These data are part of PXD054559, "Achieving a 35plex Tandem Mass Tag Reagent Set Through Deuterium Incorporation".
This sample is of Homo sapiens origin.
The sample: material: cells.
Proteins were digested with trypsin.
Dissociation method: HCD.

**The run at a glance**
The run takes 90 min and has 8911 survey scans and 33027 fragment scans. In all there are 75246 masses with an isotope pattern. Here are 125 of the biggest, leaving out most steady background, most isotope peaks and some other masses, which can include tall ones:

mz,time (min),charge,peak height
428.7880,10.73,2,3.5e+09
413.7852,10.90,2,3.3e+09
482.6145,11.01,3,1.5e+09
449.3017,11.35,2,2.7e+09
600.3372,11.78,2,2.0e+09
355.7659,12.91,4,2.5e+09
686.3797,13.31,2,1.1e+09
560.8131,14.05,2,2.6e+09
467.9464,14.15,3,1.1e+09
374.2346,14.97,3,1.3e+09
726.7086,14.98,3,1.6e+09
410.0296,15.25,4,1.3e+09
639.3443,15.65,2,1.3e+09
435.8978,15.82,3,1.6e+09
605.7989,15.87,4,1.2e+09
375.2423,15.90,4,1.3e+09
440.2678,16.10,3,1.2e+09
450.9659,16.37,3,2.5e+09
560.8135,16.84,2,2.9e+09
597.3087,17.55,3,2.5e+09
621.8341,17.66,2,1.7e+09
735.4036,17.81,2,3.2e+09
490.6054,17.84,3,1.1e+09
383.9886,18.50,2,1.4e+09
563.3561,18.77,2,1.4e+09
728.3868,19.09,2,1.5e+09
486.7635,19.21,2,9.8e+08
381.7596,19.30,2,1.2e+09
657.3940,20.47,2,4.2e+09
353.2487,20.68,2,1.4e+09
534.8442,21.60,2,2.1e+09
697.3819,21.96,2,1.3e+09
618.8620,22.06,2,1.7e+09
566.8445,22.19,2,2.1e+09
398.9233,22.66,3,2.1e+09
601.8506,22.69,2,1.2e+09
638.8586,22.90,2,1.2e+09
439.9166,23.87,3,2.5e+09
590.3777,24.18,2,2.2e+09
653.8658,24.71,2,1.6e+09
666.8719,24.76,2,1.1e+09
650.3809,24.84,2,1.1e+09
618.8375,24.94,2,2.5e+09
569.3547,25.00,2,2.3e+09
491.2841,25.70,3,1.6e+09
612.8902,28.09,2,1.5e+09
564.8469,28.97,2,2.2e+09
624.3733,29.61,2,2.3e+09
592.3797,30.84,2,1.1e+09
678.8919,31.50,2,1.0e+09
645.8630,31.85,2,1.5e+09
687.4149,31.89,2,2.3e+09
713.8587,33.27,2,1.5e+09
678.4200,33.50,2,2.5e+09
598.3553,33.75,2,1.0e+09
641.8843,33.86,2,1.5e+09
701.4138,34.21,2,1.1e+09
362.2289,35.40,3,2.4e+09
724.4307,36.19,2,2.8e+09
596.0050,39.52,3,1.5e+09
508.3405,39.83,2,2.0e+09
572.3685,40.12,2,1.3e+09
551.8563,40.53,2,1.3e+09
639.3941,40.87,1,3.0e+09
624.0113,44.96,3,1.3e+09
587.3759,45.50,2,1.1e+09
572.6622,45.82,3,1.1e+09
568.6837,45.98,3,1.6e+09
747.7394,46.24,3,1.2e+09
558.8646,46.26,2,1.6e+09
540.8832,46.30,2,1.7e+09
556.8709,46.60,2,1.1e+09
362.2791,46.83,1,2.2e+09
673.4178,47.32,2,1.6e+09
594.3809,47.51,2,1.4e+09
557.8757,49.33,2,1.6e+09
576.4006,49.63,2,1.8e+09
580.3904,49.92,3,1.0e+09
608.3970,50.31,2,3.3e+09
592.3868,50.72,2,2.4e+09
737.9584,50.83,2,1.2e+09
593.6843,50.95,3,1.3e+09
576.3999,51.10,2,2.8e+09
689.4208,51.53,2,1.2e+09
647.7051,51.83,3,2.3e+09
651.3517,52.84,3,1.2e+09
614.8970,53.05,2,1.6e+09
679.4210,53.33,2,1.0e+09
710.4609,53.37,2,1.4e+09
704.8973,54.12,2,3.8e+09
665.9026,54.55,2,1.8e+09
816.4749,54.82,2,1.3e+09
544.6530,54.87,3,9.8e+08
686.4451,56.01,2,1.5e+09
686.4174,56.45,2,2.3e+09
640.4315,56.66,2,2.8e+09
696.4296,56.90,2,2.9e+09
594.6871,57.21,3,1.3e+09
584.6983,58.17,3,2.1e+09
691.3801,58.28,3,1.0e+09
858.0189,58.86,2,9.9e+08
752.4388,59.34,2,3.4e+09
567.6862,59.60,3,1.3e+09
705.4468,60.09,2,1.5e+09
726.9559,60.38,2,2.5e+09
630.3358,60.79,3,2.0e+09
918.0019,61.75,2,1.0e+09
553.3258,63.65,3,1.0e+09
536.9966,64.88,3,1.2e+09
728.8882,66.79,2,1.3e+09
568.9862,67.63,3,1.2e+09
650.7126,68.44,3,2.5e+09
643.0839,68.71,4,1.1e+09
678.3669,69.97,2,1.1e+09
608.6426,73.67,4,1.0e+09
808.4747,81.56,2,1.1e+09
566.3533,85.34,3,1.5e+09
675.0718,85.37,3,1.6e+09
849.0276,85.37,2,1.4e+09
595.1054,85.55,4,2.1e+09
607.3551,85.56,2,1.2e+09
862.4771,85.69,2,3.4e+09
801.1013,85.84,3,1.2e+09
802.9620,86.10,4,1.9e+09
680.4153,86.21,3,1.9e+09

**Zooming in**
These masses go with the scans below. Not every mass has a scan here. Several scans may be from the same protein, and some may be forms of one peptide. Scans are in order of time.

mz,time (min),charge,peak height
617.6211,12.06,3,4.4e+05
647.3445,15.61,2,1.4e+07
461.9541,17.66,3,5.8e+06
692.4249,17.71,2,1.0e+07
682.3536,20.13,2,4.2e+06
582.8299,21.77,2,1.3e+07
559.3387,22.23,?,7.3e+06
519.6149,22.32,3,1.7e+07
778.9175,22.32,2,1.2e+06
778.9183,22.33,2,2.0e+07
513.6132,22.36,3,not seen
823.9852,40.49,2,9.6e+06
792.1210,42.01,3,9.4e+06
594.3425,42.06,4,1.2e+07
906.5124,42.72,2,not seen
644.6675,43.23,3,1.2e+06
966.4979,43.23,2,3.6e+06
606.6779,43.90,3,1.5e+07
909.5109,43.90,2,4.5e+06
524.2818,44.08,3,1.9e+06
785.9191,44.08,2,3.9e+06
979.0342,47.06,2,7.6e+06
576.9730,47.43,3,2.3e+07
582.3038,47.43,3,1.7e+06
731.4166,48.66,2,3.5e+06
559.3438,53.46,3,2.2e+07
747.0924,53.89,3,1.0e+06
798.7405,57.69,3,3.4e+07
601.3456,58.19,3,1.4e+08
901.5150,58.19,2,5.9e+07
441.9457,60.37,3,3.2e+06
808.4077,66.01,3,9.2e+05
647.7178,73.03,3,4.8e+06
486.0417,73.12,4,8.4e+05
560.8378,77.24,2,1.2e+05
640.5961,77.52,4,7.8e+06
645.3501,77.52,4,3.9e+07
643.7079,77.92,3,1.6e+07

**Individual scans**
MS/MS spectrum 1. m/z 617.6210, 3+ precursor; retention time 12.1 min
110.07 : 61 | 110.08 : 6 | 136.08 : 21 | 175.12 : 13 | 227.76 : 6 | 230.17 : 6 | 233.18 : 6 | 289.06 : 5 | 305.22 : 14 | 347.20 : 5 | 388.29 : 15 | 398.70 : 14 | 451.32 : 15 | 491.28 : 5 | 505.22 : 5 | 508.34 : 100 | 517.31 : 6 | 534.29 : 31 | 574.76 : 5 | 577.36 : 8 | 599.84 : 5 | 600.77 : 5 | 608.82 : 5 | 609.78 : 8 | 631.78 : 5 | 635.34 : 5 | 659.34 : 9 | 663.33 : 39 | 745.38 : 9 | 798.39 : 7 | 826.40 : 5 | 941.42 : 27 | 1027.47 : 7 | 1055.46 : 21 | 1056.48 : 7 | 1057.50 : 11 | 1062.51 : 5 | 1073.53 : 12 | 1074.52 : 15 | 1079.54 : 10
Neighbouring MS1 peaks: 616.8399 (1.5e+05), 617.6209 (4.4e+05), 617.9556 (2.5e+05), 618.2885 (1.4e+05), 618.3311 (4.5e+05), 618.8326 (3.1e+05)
Putative IDs:
1) [TMTpro]-GGDEYDNHC[Trioxidation]GK[TMTpro], probable
What each peak is: 110.07 -> imm. H | 136.08 -> imm. Y | 289.06 -> internal-HC[Trioxidation] | 305.22 -> intact tag | 398.70 -> y4²⁺ | 451.32 -> y1 | 508.34 -> y2 | 534.29 -> b3 | 635.34 -> a4 | 659.34 -> y3 | 663.33 -> b4 | 798.39 -> a5 | 826.40 -> b5 | 941.42 -> b6 | 1027.47 -> a7 | 1055.46 -> b7

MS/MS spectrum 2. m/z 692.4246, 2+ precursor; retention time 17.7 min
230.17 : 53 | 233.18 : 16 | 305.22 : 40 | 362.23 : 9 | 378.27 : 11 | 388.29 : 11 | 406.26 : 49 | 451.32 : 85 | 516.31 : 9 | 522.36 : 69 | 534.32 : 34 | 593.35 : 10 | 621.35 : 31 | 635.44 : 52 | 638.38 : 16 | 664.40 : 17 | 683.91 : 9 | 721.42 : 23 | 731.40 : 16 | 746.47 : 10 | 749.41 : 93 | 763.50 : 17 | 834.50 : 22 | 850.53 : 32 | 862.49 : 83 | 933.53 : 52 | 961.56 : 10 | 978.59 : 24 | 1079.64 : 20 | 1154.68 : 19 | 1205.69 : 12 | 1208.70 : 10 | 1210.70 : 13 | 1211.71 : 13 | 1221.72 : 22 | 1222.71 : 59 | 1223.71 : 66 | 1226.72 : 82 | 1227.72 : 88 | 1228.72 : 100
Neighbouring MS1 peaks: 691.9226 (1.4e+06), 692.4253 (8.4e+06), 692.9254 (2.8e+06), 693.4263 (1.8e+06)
Putative IDs:
1) [TMTpro]-TQSQLAK[TMTpro], confident
What each peak is: 305.22 -> intact tag | 378.27 -> a1 | 406.26 -> b1 | 451.32 -> y1 | 516.31 -> b2-H2O | 522.36 -> y2 | 534.32 -> b2 | 593.35 -> a3 | 621.35 -> b3 | 635.44 -> y3 | 683.91 -> p-NH3²⁺ | 721.42 -> a4 | 731.40 -> b4-H2O | 746.47 -> y4-NH3 | 749.41 -> b4 | 763.50 -> y4 | 834.50 -> a5 | 850.53 -> y5 | 862.49 -> b5 | 933.53 -> b6 | 961.56 -> y6-NH3 | 978.59 -> y6

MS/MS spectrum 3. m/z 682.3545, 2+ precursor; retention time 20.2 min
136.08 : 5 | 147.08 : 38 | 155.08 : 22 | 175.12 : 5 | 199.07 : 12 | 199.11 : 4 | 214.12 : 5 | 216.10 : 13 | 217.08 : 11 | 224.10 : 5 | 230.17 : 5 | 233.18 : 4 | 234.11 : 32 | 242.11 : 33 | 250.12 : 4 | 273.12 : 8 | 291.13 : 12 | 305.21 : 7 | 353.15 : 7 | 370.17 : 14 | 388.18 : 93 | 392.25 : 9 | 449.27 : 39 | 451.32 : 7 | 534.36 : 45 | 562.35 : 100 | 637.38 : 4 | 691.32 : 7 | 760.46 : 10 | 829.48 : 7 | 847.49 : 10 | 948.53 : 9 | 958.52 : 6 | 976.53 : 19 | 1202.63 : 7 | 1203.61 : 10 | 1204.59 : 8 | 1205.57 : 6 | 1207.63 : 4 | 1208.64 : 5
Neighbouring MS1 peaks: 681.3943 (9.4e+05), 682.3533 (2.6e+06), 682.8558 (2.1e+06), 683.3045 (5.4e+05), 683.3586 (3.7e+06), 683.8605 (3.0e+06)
Putative IDs:
1) [TMTpro]-SGIPTSEPGSQ, confident
What each peak is: 147.08 -> y1 | 155.08 -> internal-PG | 199.11 -> internal-PT | 216.10 -> y2-H2O | 217.08 -> y2-NH3 | 224.10 -> internal-PGS-H2O | 234.11 -> y2 | 242.11 -> internal-PGS | 273.12 -> y3-H2O | 291.13 -> y3 | 305.21 -> intact tag | 370.17 -> y4-H2O | 388.18 -> y4 | 392.25 -> b1 | 449.27 -> b2 | 534.36 -> a3 | 562.35 -> b3 | 760.46 -> b5 | 829.48 -> b6-H2O | 847.49 -> b6 | 948.53 -> a7 | 958.52 -> b7-H2O | 976.53 -> b7

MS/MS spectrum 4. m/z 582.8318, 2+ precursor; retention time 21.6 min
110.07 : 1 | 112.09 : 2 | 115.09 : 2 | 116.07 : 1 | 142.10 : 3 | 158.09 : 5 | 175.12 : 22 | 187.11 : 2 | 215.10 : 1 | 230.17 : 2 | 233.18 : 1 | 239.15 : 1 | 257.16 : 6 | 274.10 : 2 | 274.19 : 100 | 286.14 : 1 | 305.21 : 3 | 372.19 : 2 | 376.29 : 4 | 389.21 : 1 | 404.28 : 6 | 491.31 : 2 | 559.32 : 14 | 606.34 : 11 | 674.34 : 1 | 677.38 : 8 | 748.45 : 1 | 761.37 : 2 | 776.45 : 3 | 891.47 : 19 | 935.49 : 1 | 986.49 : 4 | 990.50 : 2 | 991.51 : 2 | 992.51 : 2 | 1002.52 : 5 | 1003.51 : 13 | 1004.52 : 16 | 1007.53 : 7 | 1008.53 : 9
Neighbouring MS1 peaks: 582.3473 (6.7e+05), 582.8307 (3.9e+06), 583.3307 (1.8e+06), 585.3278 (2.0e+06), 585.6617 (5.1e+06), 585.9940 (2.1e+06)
Putative IDs:
1) [TMTpro]-VSDAVDVR, confident
What each peak is: 112.09 -> imm. R-NH3 | 158.09 -> y1-NH3 | 175.12 -> y1 | 187.11 -> internal-VD-CO | 215.10 -> internal-VD | 257.16 -> y2-NH3 | 274.10 -> internal-SDA | 274.19 -> y2 | 286.14 -> internal-DAV | 305.21 -> intact tag | 372.19 -> y3-NH3 | 376.29 -> a1 | 389.21 -> y3 | 404.28 -> b1 | 491.31 -> b2 | 559.32 -> y5 | 606.34 -> b3 | 674.34 -> y6 | 677.38 -> b4 | 748.45 -> a5 | 761.37 -> y7 | 776.45 -> b5 | 891.47 -> b6

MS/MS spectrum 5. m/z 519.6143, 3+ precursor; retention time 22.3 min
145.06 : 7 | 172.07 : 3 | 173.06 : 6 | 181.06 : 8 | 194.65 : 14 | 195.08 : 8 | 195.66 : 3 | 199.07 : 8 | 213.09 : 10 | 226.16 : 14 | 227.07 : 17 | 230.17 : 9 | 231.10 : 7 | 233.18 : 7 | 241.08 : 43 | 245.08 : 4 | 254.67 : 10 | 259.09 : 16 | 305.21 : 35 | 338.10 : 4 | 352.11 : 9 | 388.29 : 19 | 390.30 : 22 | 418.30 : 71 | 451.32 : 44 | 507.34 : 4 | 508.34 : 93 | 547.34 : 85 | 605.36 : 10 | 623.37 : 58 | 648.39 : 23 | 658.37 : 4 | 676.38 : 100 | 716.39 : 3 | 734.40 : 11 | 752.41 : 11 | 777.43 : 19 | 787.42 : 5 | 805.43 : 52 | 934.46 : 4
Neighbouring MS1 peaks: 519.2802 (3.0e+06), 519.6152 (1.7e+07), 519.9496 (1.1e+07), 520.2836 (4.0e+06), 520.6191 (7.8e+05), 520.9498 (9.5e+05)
Putative IDs:
1) [TMTpro]-LEEEEDGK[TMTpro], confident
What each peak is: 145.06 -> internal-DG-CO | 173.06 -> internal-DG | 226.16 -> y1²⁺ | 227.07 -> internal-ED-H2O | 231.10 -> internal-EE-CO | 241.08 -> internal-EE-H2O | 245.08 -> internal-ED | 254.67 -> y2²⁺ | 259.09 -> internal-EE | 305.21 -> intact tag | 390.30 -> a1 | 418.30 -> b1 | 451.32 -> y1 | 508.34 -> y2 | 547.34 -> b2 | 605.36 -> y3-H2O | 623.37 -> y3 | 648.39 -> a3 | 658.37 -> b3-H2O | 676.38 -> b3 | 734.40 -> y4-H2O | 752.41 -> y4 | 777.43 -> a4 | 787.42 -> b4-H2O | 805.43 -> b4 | 934.46 -> b5

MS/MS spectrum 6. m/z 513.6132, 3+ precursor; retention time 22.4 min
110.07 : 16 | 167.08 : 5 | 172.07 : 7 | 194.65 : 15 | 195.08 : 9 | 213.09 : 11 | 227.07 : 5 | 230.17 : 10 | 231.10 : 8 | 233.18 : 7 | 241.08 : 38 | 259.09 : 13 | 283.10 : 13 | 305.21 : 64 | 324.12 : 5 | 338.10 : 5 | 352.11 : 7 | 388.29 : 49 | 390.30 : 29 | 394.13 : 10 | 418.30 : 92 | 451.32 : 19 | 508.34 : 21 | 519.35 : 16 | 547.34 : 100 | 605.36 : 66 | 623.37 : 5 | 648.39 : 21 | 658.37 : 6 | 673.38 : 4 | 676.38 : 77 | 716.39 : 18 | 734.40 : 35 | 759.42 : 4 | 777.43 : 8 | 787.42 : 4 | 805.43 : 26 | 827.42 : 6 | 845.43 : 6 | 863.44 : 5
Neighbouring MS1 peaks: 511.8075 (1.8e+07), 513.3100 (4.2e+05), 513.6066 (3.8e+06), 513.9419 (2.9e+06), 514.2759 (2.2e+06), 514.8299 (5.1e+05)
Relative to scan 5, the neutral mass is about 18.00 Da lighter. Shared peaks include that scan's b1, b2, b3, b4, y1 and y2. Moved by the same mass: scan 5's y3 to 605.36, y4 to 734.40.
Putative IDs:
1) [TMTpro]-LEEEED[Dehydrated]GK[TMTpro], likely
2) [TMTpro]-LEEEE[Dehydrated]DGK[TMTpro], unlikely
What each peak is for the leading candidate: 227.07 -> internal-ED[Dehydrated] | 231.10 -> internal-EE-CO | 241.08 -> internal-EE-H2O | 259.09 -> internal-EE | 305.21 -> intact tag | 390.30 -> a1 | 418.30 -> b1 | 451.32 -> y1 | 508.34 -> y2 | 519.35 -> a2 | 547.34 -> b2 | 605.36 -> y3 | 648.39 -> a3 | 658.37 -> b3-H2O | 676.38 -> b3 | 716.39 -> y4-H2O | 734.40 -> y4 | 777.43 -> a4 | 787.42 -> b4-H2O | 805.43 -> b4 | 845.43 -> y5-H2O | 863.44 -> y5

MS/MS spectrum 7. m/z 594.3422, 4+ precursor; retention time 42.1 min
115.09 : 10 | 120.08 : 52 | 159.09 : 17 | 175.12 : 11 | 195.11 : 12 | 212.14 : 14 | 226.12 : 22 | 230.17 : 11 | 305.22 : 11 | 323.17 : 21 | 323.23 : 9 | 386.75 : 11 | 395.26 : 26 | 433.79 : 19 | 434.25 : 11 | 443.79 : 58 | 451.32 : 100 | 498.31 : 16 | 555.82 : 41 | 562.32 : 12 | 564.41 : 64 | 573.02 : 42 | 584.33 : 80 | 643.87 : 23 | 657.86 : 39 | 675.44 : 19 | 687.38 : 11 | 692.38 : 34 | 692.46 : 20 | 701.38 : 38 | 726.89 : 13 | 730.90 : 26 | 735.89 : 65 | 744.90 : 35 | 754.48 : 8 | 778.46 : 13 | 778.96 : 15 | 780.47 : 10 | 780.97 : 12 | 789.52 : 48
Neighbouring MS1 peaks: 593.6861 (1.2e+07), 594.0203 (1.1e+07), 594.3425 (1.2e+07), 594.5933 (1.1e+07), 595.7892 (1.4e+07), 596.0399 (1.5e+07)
Putative IDs:
1) [TMTpro]-EK[TMTpro]EN[Deamidated]GFSSPPQIK[TMTpro], confident
What each peak is: 120.08 -> imm. F | 195.11 -> internal-PP | 226.12 -> internal-PQ | 305.22 -> intact tag | 323.17 -> internal-PPQ | 386.75 -> y4-NH3²⁺ | 395.26 -> y4²⁺ | 433.79 -> b2²⁺ | 434.25 -> b1 | 443.79 -> y5²⁺ | 451.32 -> y1 | 498.31 -> b3²⁺ | 555.82 -> b4²⁺ | 564.41 -> y2 | 584.33 -> b5²⁺ | 657.86 -> b6²⁺ | 675.44 -> y3-NH3 | 692.38 -> b7-H2O²⁺ | 692.46 -> y3 | 701.38 -> b7²⁺ | 735.89 -> b8-H2O²⁺ | 744.90 -> b8²⁺ | 789.52 -> y4

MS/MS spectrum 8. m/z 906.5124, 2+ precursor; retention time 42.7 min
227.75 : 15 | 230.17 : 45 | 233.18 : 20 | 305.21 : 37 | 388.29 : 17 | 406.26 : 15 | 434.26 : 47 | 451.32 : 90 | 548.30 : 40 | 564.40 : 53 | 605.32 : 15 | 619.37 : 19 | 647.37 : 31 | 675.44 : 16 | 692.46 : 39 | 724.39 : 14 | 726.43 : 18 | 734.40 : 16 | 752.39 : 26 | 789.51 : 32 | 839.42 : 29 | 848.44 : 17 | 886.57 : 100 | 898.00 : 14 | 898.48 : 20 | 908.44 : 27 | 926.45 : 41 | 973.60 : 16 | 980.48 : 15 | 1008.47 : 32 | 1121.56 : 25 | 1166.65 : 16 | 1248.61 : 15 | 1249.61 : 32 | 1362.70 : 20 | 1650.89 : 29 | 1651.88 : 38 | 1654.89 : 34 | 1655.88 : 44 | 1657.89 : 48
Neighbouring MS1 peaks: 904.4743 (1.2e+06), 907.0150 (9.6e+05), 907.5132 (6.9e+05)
Against scan 7, this peptide measures about 562.33 Da lighter. Recurring here: that scan's b1, y1, y2, y3 and y4.
Putative IDs:
1) [TMTpro]-ENGFSSPPQIK[TMTpro], confident
What each peak is: 305.21 -> intact tag | 406.26 -> a1 | 434.26 -> b1 | 451.32 -> y1 | 548.30 -> b2 | 564.40 -> y2 | 605.32 -> b3 | 675.44 -> y3-NH3 | 692.46 -> y3 | 724.39 -> a4 | 752.39 -> b4 | 789.51 -> y4 | 839.42 -> b5 | 886.57 -> y5 | 898.00 -> p-NH3²⁺ | 908.44 -> b6-H2O | 926.45 -> b6 | 973.60 -> y6 | 1248.61 -> b9

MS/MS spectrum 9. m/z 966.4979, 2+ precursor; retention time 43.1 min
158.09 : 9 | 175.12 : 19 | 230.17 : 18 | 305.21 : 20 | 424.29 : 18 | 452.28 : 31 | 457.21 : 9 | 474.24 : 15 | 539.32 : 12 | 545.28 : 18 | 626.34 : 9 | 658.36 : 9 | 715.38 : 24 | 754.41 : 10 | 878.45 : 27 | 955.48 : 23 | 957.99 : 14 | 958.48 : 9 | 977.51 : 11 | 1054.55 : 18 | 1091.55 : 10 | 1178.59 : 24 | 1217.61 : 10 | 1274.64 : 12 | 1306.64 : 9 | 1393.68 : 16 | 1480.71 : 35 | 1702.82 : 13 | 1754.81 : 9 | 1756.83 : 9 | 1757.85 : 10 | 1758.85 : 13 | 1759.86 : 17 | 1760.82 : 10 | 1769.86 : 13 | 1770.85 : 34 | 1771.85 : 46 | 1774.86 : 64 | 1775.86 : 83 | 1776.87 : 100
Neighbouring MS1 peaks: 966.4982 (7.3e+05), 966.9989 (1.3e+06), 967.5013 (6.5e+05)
Putative IDs:
1) [TMTpro]-FSSQSNVYGLAGGAGGR, confident
What each peak is: 158.09 -> y1-NH3 | 175.12 -> y1 | 305.21 -> intact tag | 424.29 -> a1 | 452.28 -> b1 | 457.21 -> y6-NH3 | 474.24 -> y6 | 539.32 -> b2 | 545.28 -> y7 | 626.34 -> b3 | 658.36 -> y8 | 715.38 -> y9 | 754.41 -> b4 | 878.45 -> y10 | 955.48 -> b6 | 957.99 -> p-NH3²⁺ | 977.51 -> y11 | 1054.55 -> b7 | 1091.55 -> y12 | 1178.59 -> y13 | 1217.61 -> b8 | 1274.64 -> b9 | 1306.64 -> y14 | 1393.68 -> y15 | 1480.71 -> y16 | 1757.85 -> b16 | 1758.85 -> b16+i | 1759.86 -> b16+2i

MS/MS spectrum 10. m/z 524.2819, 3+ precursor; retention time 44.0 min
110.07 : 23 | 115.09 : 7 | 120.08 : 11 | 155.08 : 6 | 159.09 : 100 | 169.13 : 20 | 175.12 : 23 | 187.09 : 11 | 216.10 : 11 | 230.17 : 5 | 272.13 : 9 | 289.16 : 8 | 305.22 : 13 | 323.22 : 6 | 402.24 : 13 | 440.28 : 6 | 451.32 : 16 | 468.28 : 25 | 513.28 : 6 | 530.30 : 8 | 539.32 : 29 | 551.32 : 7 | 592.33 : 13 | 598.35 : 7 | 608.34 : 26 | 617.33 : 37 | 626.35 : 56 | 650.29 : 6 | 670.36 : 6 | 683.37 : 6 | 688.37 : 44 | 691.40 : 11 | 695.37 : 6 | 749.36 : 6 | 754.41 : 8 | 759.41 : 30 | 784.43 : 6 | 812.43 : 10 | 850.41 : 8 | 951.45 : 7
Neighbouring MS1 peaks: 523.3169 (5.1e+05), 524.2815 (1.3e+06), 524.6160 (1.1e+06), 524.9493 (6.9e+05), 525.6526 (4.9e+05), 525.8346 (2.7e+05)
Putative IDs:
1) [TMTpro]-YASWAASQINR, confident
What each peak is: 159.09 -> imm. W | 175.12 -> y1 | 216.10 -> internal-SQ | 272.13 -> y2-NH3 | 289.16 -> y2 | 305.22 -> intact tag | 402.24 -> y3 | 440.28 -> a1 | 468.28 -> b1 | 513.28 -> y4-NH3 | 530.30 -> y4 | 539.32 -> b2 | 598.35 -> a3 | 608.34 -> b3-H2O | 617.33 -> y5 | 626.35 -> b3 | 670.36 -> y6-H2O | 688.37 -> y6 | 759.41 -> y7 | 784.43 -> a4 | 812.43 -> b4

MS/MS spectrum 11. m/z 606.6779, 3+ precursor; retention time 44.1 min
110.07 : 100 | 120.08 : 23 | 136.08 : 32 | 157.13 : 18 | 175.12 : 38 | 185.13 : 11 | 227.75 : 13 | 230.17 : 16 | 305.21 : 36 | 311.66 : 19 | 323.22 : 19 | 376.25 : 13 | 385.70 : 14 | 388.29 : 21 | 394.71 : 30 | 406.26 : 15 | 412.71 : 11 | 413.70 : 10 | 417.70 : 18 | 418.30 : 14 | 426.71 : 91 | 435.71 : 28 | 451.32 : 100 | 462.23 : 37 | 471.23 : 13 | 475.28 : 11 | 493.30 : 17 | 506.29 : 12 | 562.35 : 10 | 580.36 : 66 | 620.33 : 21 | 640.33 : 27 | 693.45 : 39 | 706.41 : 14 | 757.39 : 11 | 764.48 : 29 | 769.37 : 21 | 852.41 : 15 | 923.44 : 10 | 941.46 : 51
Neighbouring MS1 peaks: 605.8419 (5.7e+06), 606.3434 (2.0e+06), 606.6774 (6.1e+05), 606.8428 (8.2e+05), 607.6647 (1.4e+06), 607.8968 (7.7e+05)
Putative IDs:
1) [TMTpro]-TSM[Oxidation]ETALALEK[TMTpro], confident
What each peak is: 305.21 -> intact tag | 406.26 -> b1 | 451.32 -> y1 | 475.28 -> b2-H2O | 493.30 -> b2 | 562.35 -> y2-H2O | 580.36 -> y2 | 640.33 -> b3 | 693.45 -> y3 | 764.48 -> y4 | 769.37 -> b4 | 852.41 -> b5-H2O | 923.44 -> b6-H2O | 941.46 -> b6

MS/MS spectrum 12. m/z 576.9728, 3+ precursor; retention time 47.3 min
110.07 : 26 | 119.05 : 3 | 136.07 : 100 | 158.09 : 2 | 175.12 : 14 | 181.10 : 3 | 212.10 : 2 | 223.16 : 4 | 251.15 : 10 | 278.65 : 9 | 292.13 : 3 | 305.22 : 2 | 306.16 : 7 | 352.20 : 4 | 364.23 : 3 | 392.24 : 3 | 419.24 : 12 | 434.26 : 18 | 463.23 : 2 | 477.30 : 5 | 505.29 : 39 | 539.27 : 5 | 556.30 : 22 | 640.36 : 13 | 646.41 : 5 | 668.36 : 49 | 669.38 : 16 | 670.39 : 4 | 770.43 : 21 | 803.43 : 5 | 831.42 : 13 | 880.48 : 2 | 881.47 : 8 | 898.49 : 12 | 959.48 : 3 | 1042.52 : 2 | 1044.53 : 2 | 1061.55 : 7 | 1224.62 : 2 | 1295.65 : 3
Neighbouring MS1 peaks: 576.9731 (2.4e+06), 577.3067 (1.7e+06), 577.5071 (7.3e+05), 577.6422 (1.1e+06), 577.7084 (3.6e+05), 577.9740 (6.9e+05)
Putative IDs:
1) [TMTpro]-EAYYQTLHLMR, confident
What each peak is: 110.07 -> imm. H | 136.07 -> imm. Y | 158.09 -> y1-NH3 | 175.12 -> y1 | 223.16 -> internal-LH-CO | 251.15 -> internal-LH | 278.65 -> y4²⁺ | 292.13 -> internal-YQ | 305.22 -> intact tag | 306.16 -> y2 | 352.20 -> internal-TLH | 364.23 -> internal-LHL | 419.24 -> y3 | 434.26 -> b1 | 477.30 -> a2 | 505.29 -> b2 | 539.27 -> y4-NH3 | 556.30 -> y4 | 640.36 -> a3 | 668.36 -> b3 | 770.43 -> y6 | 803.43 -> a4 | 831.42 -> b4 | 880.48 -> y7-H2O | 881.47 -> y7-NH3 | 898.49 -> y7 | 959.48 -> b5 | 1042.52 -> b6-H2O | 1044.53 -> y8-NH3 | 1061.55 -> y8 | 1224.62 -> y9 | 1295.65 -> y10

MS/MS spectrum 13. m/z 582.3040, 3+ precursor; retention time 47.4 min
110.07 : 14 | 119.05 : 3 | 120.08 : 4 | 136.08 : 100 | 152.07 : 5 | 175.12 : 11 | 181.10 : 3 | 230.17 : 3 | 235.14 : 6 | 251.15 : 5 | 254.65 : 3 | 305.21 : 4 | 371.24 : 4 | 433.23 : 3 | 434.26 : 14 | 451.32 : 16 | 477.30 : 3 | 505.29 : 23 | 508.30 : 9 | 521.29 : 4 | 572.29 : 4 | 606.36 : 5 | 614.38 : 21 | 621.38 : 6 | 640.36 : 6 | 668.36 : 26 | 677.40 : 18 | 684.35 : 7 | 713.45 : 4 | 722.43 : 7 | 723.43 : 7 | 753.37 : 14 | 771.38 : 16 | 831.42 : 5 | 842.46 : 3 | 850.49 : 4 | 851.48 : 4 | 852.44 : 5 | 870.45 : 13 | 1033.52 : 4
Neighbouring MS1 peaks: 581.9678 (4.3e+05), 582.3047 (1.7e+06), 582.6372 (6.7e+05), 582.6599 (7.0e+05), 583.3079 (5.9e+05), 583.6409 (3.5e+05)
Relative to scan 12, this peptide measures about 15.99 Da heavier. Shared peaks include scan 12's b1, b2, b3, b4 and y1. Shifted by that mass: scan 12's y4 to 572.29.
Putative IDs:
1) [TMTpro]-EAYYQTLHLM[Oxidation]R, confident
What each peak is: 110.07 -> imm. H | 136.08 -> imm. Y | 175.12 -> y1 | 251.15 -> internal-LH | 305.21 -> intact tag | 371.24 -> y3-CH4SO | 434.26 -> b1 | 477.30 -> a2 | 505.29 -> b2 | 508.30 -> y4-CH4SO | 572.29 -> y4 | 621.38 -> y5-CH4SO | 640.36 -> a3 | 668.36 -> b3 | 722.43 -> y6-CH4SO | 831.42 -> b4 | 850.49 -> y7-CH4SO
Further peaks fit a co-eluting peptide: [TMTpro]-ESYSVYVYK[TMTpro], charge 3, m/z 582.66; its peaks: 451.32 -> y1 | 521.29 -> b2 | 614.38 -> y2 | 684.35 -> b3 | 713.45 -> y3 | 771.38 -> b4 | 870.45 -> b5 | 1033.52 -> b6

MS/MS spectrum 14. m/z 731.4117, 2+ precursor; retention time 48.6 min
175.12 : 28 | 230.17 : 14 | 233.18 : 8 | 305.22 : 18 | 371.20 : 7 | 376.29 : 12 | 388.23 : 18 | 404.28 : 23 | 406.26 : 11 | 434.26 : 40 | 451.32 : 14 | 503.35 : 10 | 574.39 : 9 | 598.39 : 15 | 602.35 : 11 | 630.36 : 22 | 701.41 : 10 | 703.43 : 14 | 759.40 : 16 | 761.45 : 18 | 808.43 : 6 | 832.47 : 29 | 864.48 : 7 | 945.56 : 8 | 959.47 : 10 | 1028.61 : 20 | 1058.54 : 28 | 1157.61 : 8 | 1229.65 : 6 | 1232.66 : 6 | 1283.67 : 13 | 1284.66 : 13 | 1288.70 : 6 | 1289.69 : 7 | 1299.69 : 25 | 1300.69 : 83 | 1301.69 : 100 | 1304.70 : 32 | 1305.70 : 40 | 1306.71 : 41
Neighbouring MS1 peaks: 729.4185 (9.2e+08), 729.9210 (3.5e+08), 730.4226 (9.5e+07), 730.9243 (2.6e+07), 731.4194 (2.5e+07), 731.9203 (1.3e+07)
Putative IDs:
1) [TMTpro]-VVAEELENVR, probable
What each peak is: 175.12 -> y1 | 305.22 -> intact tag | 371.20 -> y3-NH3 | 376.29 -> a1 | 388.23 -> y3 | 404.28 -> b1 | 503.35 -> b2 | 574.39 -> b3 | 630.36 -> y5 | 703.43 -> b4 | 759.40 -> y6 | 832.47 -> b5 | 945.56 -> b6 | 959.47 -> y8 | 1058.54 -> y9

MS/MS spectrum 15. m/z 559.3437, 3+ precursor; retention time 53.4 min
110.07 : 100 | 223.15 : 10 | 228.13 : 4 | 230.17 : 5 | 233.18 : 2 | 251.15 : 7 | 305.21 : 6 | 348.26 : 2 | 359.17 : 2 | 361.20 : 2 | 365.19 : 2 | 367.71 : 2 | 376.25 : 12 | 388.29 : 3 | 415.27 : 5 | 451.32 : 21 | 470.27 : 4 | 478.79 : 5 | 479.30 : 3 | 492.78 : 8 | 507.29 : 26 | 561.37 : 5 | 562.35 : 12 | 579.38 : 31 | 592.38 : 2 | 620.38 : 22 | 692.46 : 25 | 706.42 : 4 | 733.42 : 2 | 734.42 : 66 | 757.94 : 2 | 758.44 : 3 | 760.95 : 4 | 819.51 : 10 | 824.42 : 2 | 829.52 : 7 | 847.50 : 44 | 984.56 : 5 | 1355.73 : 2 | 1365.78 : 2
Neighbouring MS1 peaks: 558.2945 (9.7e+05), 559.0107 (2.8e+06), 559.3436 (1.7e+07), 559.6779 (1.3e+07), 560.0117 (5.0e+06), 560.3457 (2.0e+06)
Putative IDs:
1) [TMTpro]-AMINLHIQK[TMTpro], confident
What each peak is: 110.07 -> imm. H | 223.15 -> internal-LH-CO | 228.13 -> internal-IN | 251.15 -> internal-LH | 305.21 -> intact tag | 348.26 -> a1 | 359.17 -> internal-MIN | 365.19 -> internal-NLH | 376.25 -> b1 | 415.27 -> y4²⁺ | 451.32 -> y1 | 479.30 -> a2 | 492.78 -> b6²⁺ | 507.29 -> b2 | 561.37 -> y2-H2O | 562.35 -> y2-NH3 | 579.38 -> y2 | 592.38 -> a3 | 620.38 -> b3 | 692.46 -> y3 | 706.42 -> a4 | 734.42 -> b4 | 819.51 -> a5 | 829.52 -> y4 | 847.50 -> b5 | 984.56 -> b6

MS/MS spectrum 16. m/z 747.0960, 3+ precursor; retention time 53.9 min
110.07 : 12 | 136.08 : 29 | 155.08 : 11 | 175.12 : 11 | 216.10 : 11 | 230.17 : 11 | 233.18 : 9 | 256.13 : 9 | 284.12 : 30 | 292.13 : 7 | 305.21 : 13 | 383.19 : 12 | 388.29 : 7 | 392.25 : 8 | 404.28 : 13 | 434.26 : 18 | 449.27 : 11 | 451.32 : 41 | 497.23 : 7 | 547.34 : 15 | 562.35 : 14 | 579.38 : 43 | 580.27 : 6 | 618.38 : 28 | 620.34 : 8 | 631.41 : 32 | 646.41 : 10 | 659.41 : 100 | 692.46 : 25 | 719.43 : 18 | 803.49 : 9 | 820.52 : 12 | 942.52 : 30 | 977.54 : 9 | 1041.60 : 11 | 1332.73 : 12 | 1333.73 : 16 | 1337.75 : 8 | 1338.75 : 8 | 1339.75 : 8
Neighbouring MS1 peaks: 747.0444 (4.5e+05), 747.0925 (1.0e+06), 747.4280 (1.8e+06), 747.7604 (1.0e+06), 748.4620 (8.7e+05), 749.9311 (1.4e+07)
Putative IDs:
1) [TMTpro]-SGPLPGEVNTYQIQK[TMTpro], probable
What each peak is: 136.08 -> imm. Y | 155.08 -> internal-GP | 216.10 -> internal-NT | 284.12 -> internal-PGE | 292.13 -> internal-YQ | 305.21 -> intact tag | 383.19 -> internal-PGEV | 392.25 -> b1 | 449.27 -> b2 | 451.32 -> y1 | 497.23 -> internal-PGEVN | 562.35 -> y2-NH3 | 579.38 -> y2 | 631.41 -> a4 | 659.41 -> b4 | 692.46 -> y3 | 803.49 -> y4-NH3 | 820.52 -> y4 | 942.52 -> b7 | 1041.60 -> b8

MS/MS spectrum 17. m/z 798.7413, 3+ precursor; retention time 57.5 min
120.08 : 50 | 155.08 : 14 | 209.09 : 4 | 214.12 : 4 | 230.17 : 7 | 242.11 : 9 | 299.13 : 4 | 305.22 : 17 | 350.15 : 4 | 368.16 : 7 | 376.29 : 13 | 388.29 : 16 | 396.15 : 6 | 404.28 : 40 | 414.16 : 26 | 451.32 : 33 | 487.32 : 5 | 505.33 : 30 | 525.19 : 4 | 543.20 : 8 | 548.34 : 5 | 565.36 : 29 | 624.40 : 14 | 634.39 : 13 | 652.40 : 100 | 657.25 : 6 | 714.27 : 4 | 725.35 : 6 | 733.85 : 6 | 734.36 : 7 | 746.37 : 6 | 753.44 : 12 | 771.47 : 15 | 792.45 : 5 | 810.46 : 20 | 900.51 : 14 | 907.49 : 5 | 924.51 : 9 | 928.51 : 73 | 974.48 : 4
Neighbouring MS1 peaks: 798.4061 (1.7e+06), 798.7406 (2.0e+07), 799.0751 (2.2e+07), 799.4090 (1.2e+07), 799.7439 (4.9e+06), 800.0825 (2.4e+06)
Putative IDs:
1) [TMTpro]-VTFFEPGSGDENGTSNK[TMTpro], confident
What each peak is: 120.08 -> imm. F | 155.08 -> internal-PG | 242.11 -> internal-PGS | 299.13 -> internal-PGSG | 305.22 -> intact tag | 376.29 -> a1 | 404.28 -> b1 | 414.16 -> internal-PGSGD | 451.32 -> y1 | 487.32 -> b2-H2O | 505.33 -> b2 | 543.20 -> internal-PGSGDE | 548.34 -> y2-NH3 | 565.36 -> y2 | 624.40 -> a3 | 634.39 -> b3-H2O | 652.40 -> b3 | 725.35 -> y12-NH3²⁺ | 733.85 -> y12²⁺ | 734.36 -> y12²⁺+i | 753.44 -> y4 | 792.45 -> y5-H2O | 810.46 -> y5 | 900.51 -> a5 | 907.49 -> y6-NH3 | 924.51 -> y6 | 928.51 -> b5

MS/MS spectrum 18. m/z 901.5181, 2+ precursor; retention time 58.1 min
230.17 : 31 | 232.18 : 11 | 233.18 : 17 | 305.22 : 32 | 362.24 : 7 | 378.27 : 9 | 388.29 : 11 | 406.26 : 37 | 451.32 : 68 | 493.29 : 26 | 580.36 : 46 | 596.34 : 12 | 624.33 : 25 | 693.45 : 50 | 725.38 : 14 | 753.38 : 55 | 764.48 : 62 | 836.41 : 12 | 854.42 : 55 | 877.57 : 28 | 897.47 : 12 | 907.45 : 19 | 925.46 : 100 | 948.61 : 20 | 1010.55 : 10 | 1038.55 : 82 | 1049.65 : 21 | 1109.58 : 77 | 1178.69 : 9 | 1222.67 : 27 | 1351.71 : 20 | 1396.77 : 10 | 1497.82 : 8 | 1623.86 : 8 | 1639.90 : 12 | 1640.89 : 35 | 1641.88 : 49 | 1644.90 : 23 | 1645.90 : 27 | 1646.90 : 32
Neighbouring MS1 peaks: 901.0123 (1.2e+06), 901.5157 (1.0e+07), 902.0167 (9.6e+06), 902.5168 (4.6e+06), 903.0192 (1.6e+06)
Relative to scan 11, the neutral mass is about 15.99 Da lighter. Shared peaks include that scan's b1, b2, y1, y2, y3 and y4. Moved by the same mass: scan 11's b3 to 624.33, b4 to 753.38, b6 to 925.46.
Putative IDs:
1) [TMTpro]-TSMETALALEK[TMTpro], confident
What each peak is: 305.22 -> intact tag | 378.27 -> a1 | 406.26 -> b1 | 451.32 -> y1 | 493.29 -> b2 | 580.36 -> y2 | 596.34 -> a3 | 624.33 -> b3 | 693.45 -> y3 | 725.38 -> a4 | 753.38 -> b4 | 764.48 -> y4 | 836.41 -> b5-H2O | 854.42 -> b5 | 877.57 -> y5 | 897.47 -> a6 | 907.45 -> b6-H2O | 925.46 -> b6 | 948.61 -> y6 | 1010.55 -> a7 | 1038.55 -> b7 | 1049.65 -> y7 | 1109.58 -> b8 | 1178.69 -> y8 | 1222.67 -> b9 | 1351.71 -> b10 | 1396.77 -> y10

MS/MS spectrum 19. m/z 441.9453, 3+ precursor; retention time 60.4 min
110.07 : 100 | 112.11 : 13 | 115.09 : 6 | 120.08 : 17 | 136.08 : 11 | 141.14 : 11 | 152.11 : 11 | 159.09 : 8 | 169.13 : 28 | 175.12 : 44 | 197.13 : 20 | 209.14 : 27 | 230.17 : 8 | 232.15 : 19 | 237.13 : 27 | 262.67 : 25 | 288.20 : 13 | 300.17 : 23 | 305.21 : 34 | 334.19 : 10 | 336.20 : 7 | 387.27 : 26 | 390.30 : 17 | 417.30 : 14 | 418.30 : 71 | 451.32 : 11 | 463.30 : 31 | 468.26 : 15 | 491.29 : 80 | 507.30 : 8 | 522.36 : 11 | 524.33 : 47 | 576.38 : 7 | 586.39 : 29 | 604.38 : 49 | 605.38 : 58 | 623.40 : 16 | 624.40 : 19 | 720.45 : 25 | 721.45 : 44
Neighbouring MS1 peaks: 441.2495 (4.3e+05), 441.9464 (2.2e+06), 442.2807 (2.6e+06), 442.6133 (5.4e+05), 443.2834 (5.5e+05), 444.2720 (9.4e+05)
Putative IDs:
1) [TMTpro]-WLPVHVLR, confident
What each peak is: 110.07 -> imm. H | 159.09 -> imm. W | 169.13 -> internal-PV-CO | 175.12 -> y1 | 197.13 -> internal-PV | 209.14 -> internal-VH-CO | 237.13 -> internal-VH | 262.67 -> y4²⁺ | 288.20 -> y2 | 305.21 -> intact tag | 334.19 -> internal-PVH | 336.20 -> internal-VHV | 387.27 -> y3 | 463.30 -> a1 | 491.29 -> b1 | 507.30 -> y4-NH3 | 524.33 -> y4 | 576.38 -> a2 | 604.38 -> b2 | 623.40 -> y5 | 720.45 -> y6

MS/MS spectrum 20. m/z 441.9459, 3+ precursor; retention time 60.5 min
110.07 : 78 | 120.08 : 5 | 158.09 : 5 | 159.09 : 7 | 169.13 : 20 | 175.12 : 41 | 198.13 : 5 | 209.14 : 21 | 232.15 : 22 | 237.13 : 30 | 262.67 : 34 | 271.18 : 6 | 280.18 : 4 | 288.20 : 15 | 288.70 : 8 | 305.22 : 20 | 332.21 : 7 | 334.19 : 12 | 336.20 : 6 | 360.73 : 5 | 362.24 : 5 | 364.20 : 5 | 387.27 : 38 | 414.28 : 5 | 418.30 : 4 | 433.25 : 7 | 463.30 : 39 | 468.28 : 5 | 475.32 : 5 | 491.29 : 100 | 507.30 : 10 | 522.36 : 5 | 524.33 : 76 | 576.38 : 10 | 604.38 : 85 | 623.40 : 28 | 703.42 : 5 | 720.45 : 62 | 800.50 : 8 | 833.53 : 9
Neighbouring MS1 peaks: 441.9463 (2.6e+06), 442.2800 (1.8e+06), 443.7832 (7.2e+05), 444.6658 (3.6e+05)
The same precursor as scan 19 and at about the same time. Shared peaks include scan 19's b2, y1, y2, y3, y4, y4²⁺, y5 and y6.
Putative IDs:
1) [TMTpro]-WLPVHVLR, confident
What each peak is: 110.07 -> imm. H | 158.09 -> y1-NH3 | 159.09 -> imm. W | 175.12 -> y1 | 209.14 -> internal-VH-CO | 237.13 -> internal-VH | 262.67 -> y4²⁺ | 271.18 -> y2-NH3 | 288.20 -> y2 | 305.22 -> intact tag | 334.19 -> internal-PVH | 336.20 -> internal-VHV | 360.73 -> y6²⁺ | 387.27 -> y3 | 433.25 -> internal-PVHV | 463.30 -> a1 | 491.29 -> b1 | 507.30 -> y4-NH3 | 524.33 -> y4 | 576.38 -> a2 | 604.38 -> b2 | 623.40 -> y5 | 703.42 -> y6-NH3 | 720.45 -> y6 | 800.50 -> b4 | 833.53 -> y7

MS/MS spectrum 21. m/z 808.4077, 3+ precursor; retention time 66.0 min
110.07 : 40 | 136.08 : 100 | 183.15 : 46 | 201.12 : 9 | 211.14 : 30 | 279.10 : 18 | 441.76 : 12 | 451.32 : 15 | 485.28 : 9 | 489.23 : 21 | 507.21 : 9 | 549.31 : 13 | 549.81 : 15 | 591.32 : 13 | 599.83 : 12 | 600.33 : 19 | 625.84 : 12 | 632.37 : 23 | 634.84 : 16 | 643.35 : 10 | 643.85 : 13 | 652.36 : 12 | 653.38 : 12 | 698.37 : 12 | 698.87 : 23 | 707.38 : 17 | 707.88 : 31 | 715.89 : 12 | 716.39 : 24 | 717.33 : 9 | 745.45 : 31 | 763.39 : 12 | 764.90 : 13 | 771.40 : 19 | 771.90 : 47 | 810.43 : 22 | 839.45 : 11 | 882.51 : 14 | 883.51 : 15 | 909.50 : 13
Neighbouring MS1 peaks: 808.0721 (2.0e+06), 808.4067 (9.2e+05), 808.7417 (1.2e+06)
Putative IDs:
1) [TMTpro]-NYLDVYPYDHWSDK[TMTpro], probable
What each peak is: 110.07 -> imm. H | 136.08 -> imm. Y | 451.32 -> y1 | 653.38 -> y3 | 810.43 -> b4 | 839.45 -> y4 | 909.50 -> b5

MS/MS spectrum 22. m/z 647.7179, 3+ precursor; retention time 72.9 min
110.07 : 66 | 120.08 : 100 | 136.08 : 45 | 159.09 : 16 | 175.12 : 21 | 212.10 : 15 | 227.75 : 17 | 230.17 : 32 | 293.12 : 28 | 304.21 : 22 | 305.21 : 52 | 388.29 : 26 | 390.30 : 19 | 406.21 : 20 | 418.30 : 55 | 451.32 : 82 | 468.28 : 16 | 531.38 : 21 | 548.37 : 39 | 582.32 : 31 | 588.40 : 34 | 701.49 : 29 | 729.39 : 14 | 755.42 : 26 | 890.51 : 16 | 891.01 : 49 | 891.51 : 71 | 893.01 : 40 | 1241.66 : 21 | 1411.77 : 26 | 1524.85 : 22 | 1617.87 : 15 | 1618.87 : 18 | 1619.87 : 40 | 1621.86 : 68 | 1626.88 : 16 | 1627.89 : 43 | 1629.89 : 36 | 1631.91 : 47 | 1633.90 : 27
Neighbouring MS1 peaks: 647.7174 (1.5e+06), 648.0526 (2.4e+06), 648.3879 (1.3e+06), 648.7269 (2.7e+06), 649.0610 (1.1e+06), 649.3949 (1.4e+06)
Putative IDs:
1) [TMTpro]-LLGIFENQDRK[TMTpro], confident
What each peak is: 120.08 -> imm. F | 304.21 -> y2²⁺ | 305.21 -> intact tag | 390.30 -> a1 | 418.30 -> b1 | 451.32 -> y1 | 531.38 -> b2 | 588.40 -> b3 | 701.49 -> b4

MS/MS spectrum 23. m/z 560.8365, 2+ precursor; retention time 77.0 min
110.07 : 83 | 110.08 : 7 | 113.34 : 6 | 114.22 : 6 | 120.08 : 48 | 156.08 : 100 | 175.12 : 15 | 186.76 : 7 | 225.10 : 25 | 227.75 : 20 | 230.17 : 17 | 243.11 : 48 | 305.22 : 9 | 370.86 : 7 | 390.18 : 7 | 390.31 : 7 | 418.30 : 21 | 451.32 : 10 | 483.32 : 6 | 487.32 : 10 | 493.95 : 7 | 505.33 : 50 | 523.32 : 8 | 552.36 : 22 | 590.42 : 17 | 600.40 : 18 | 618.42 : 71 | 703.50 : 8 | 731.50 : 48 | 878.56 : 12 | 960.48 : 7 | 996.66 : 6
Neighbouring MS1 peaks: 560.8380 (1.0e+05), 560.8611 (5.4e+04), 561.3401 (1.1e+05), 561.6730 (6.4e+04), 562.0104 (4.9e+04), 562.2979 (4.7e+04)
Putative IDs:
1) [TMTpro]-LSLIFSH, confident
What each peak is: 110.07 -> imm. H | 120.08 -> imm. F | 156.08 -> y1 | 225.10 -> y2-H2O | 243.11 -> y2 | 305.22 -> intact tag | 390.18 -> y3 | 390.31 -> a1 | 418.30 -> b1 | 487.32 -> b2-H2O | 505.33 -> b2 | 590.42 -> a3 | 600.40 -> b3-H2O | 618.42 -> b3 | 703.50 -> a4 | 731.50 -> b4 | 878.56 -> b5

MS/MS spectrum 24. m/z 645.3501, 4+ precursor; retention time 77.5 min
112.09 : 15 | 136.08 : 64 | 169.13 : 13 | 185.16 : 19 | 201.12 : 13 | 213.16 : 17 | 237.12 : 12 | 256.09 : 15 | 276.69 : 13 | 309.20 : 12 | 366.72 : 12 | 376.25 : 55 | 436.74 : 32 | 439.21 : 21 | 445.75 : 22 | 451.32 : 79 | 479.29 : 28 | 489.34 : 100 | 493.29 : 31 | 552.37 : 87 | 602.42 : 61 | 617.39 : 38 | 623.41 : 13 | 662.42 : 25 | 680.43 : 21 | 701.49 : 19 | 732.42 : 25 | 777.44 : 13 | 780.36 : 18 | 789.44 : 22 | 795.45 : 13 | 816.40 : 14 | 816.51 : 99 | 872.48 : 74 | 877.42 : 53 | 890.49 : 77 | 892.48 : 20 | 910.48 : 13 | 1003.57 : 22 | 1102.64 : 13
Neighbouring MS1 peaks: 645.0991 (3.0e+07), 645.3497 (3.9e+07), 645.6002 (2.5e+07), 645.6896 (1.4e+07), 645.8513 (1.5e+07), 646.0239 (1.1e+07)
Putative IDs:
1) [TMTpro]-AIQDGTIVLMGTYDDGATK[TMTpro] as its M+1 isotope, confident
What each peak is: 136.08 -> imm. Y | 185.16 -> internal-IV-CO | 213.16 -> internal-IV | 276.69 -> y2²⁺ | 376.25 -> b1 | 451.32 -> y1 | 489.34 -> b2 | 552.37 -> y2 | 617.39 -> b3 | 623.41 -> y3 | 662.42 -> y4-H2O | 680.43 -> y4 | 732.42 -> b4 | 777.44 -> y5-H2O | 789.44 -> b5 | 795.45 -> y5 | 872.48 -> b6-H2O | 890.49 -> b6 | 892.48 -> y6-H2O | 910.48 -> y6 | 1003.57 -> b7 | 1102.64 -> b8

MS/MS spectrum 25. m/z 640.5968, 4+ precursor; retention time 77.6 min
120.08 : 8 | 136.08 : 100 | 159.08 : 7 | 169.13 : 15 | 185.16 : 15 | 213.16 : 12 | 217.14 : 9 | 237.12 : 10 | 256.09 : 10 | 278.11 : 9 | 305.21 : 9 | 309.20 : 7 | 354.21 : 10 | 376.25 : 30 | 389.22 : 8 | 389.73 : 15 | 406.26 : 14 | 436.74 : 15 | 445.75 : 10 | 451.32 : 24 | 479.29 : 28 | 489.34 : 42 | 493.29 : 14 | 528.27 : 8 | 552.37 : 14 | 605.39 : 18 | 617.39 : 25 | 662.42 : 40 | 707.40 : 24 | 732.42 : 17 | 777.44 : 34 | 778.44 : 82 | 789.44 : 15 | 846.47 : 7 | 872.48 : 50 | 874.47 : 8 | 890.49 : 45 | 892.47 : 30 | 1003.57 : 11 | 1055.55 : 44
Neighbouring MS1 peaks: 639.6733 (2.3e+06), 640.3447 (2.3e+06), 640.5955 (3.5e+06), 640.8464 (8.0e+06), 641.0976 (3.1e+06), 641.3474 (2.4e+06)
Putative IDs:
1) [TMTpro]-AIQDGTIVLMGTYDDGAT[Dehydrated]K[TMTpro], possible
What each peak is: 136.08 -> imm. Y | 159.08 -> internal-GT | 185.16 -> internal-IV-CO | 213.16 -> internal-IV | 305.21 -> intact tag | 376.25 -> b1 | 389.22 -> y5²⁺ | 451.32 -> y1 | 489.34 -> b2 | 528.27 -> y7²⁺ | 605.39 -> y3 | 617.39 -> b3 | 662.42 -> y4 | 732.42 -> b4 | 777.44 -> y5 | 789.44 -> b5 | 872.48 -> b6-H2O | 890.49 -> b6 | 892.47 -> y6 | 1003.57 -> b7

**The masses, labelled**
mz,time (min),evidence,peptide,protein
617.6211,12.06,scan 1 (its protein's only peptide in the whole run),[TMTpro]-GGDEYDNHC[Trioxidation]GK[TMTpro],M6PR (rests on one peptide)
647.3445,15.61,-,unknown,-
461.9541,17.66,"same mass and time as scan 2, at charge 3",[TMTpro]-TQSQLAK[TMTpro],GCDH
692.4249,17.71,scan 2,[TMTpro]-TQSQLAK[TMTpro],GCDH
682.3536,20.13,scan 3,[TMTpro]-SGIPTSEPGSQ,DOCK5
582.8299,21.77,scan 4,[TMTpro]-VSDAVDVR,TOP3A
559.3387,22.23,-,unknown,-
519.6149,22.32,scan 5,[TMTpro]-LEEEEDGK[TMTpro],TOP1
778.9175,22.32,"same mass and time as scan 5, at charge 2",[TMTpro]-LEEEEDGK[TMTpro],TOP1
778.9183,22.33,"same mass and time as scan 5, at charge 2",[TMTpro]-LEEEEDGK[TMTpro],TOP1
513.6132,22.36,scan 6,[TMTpro]-LEEEED[Dehydrated]GK[TMTpro] (site uncertain),TOP1
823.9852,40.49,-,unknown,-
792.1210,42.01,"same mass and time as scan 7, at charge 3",[TMTpro]-EK[TMTpro]EN[Deamidated]GFSSPPQIK[TMTpro],TOP1
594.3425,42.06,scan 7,[TMTpro]-EK[TMTpro]EN[Deamidated]GFSSPPQIK[TMTpro],TOP1
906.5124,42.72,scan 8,[TMTpro]-ENGFSSPPQIK[TMTpro],TOP1
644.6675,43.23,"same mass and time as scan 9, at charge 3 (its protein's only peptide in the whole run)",[TMTpro]-FSSQSNVYGLAGGAGGR,KPTN (rests on one peptide)
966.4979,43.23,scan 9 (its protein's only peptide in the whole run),[TMTpro]-FSSQSNVYGLAGGAGGR,KPTN (rests on one peptide)
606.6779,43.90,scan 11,[TMTpro]-TSM[Oxidation]ETALALEK[TMTpro],FBXO22
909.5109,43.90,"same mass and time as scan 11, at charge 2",[TMTpro]-TSM[Oxidation]ETALALEK[TMTpro],FBXO22
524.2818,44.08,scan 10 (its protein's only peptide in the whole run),[TMTpro]-YASWAASQINR,EMC2 (rests on one peptide)
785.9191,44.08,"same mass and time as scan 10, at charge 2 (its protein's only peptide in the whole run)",[TMTpro]-YASWAASQINR,EMC2 (rests on one peptide)
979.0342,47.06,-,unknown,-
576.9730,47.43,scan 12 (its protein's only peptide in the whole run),[TMTpro]-EAYYQTLHLMR,RIOK3 (rests on one peptide)
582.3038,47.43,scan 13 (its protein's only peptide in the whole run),[TMTpro]-EAYYQTLHLM[Oxidation]R,RIOK3 (rests on one peptide)
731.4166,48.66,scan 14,[TMTpro]-VVAEELENVR,FBXO22
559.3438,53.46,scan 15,[TMTpro]-AMINLHIQK[TMTpro],CISD1
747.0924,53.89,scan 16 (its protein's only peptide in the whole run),[TMTpro]-SGPLPGEVNTYQIQK[TMTpro],RINL (rests on one peptide)
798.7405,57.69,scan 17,[TMTpro]-VTFFEPGSGDENGTSNK[TMTpro],STAU1
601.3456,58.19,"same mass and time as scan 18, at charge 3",[TMTpro]-TSMETALALEK[TMTpro],FBXO22
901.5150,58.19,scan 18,[TMTpro]-TSMETALALEK[TMTpro],FBXO22
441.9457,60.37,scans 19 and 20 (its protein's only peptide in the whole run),[TMTpro]-WLPVHVLR,RGS12 (rests on one peptide)
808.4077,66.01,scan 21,[TMTpro]-NYLDVYPYDHWSDK[TMTpro],TOP3A
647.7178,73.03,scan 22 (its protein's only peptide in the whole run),[TMTpro]-LLGIFENQDRK[TMTpro],NUDT4 (rests on one peptide)
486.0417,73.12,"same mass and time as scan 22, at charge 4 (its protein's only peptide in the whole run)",[TMTpro]-LLGIFENQDRK[TMTpro],NUDT4 (rests on one peptide)
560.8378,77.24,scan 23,[TMTpro]-LSLIFSH,CBL (or a close relative)
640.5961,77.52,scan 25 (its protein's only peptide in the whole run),[TMTpro]-AIQDGTIVLMGTYDDGAT[Dehydrated]K[TMTpro] (only a guess),"FAM3C, if the peptide is right (rests on one peptide)"
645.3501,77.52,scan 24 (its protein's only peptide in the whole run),[TMTpro]-AIQDGTIVLMGTYDDGATK[TMTpro] as its M+1 isotope,FAM3C (rests on one peptide)
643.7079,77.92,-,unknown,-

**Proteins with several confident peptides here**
- Scans 4 and 21: 2 peptides of DNA topoisomerase 3-alpha (TOP3A, Q13472). These scans cover residues 200-207 and 476-489 of its 1001 residues.
- Scans 5, 6, 7 and 8: 3 peptides of DNA topoisomerase 1 (TOP1, P11387). These scans cover residues 105-117 and 165-172 of its 765 residues.
- Scans 11, 14 and 18: 2 peptides of F-box only protein 22 (FBXO22, Q8NEZ5). These scans cover residues 87-96 and 127-137 of its 403 residues.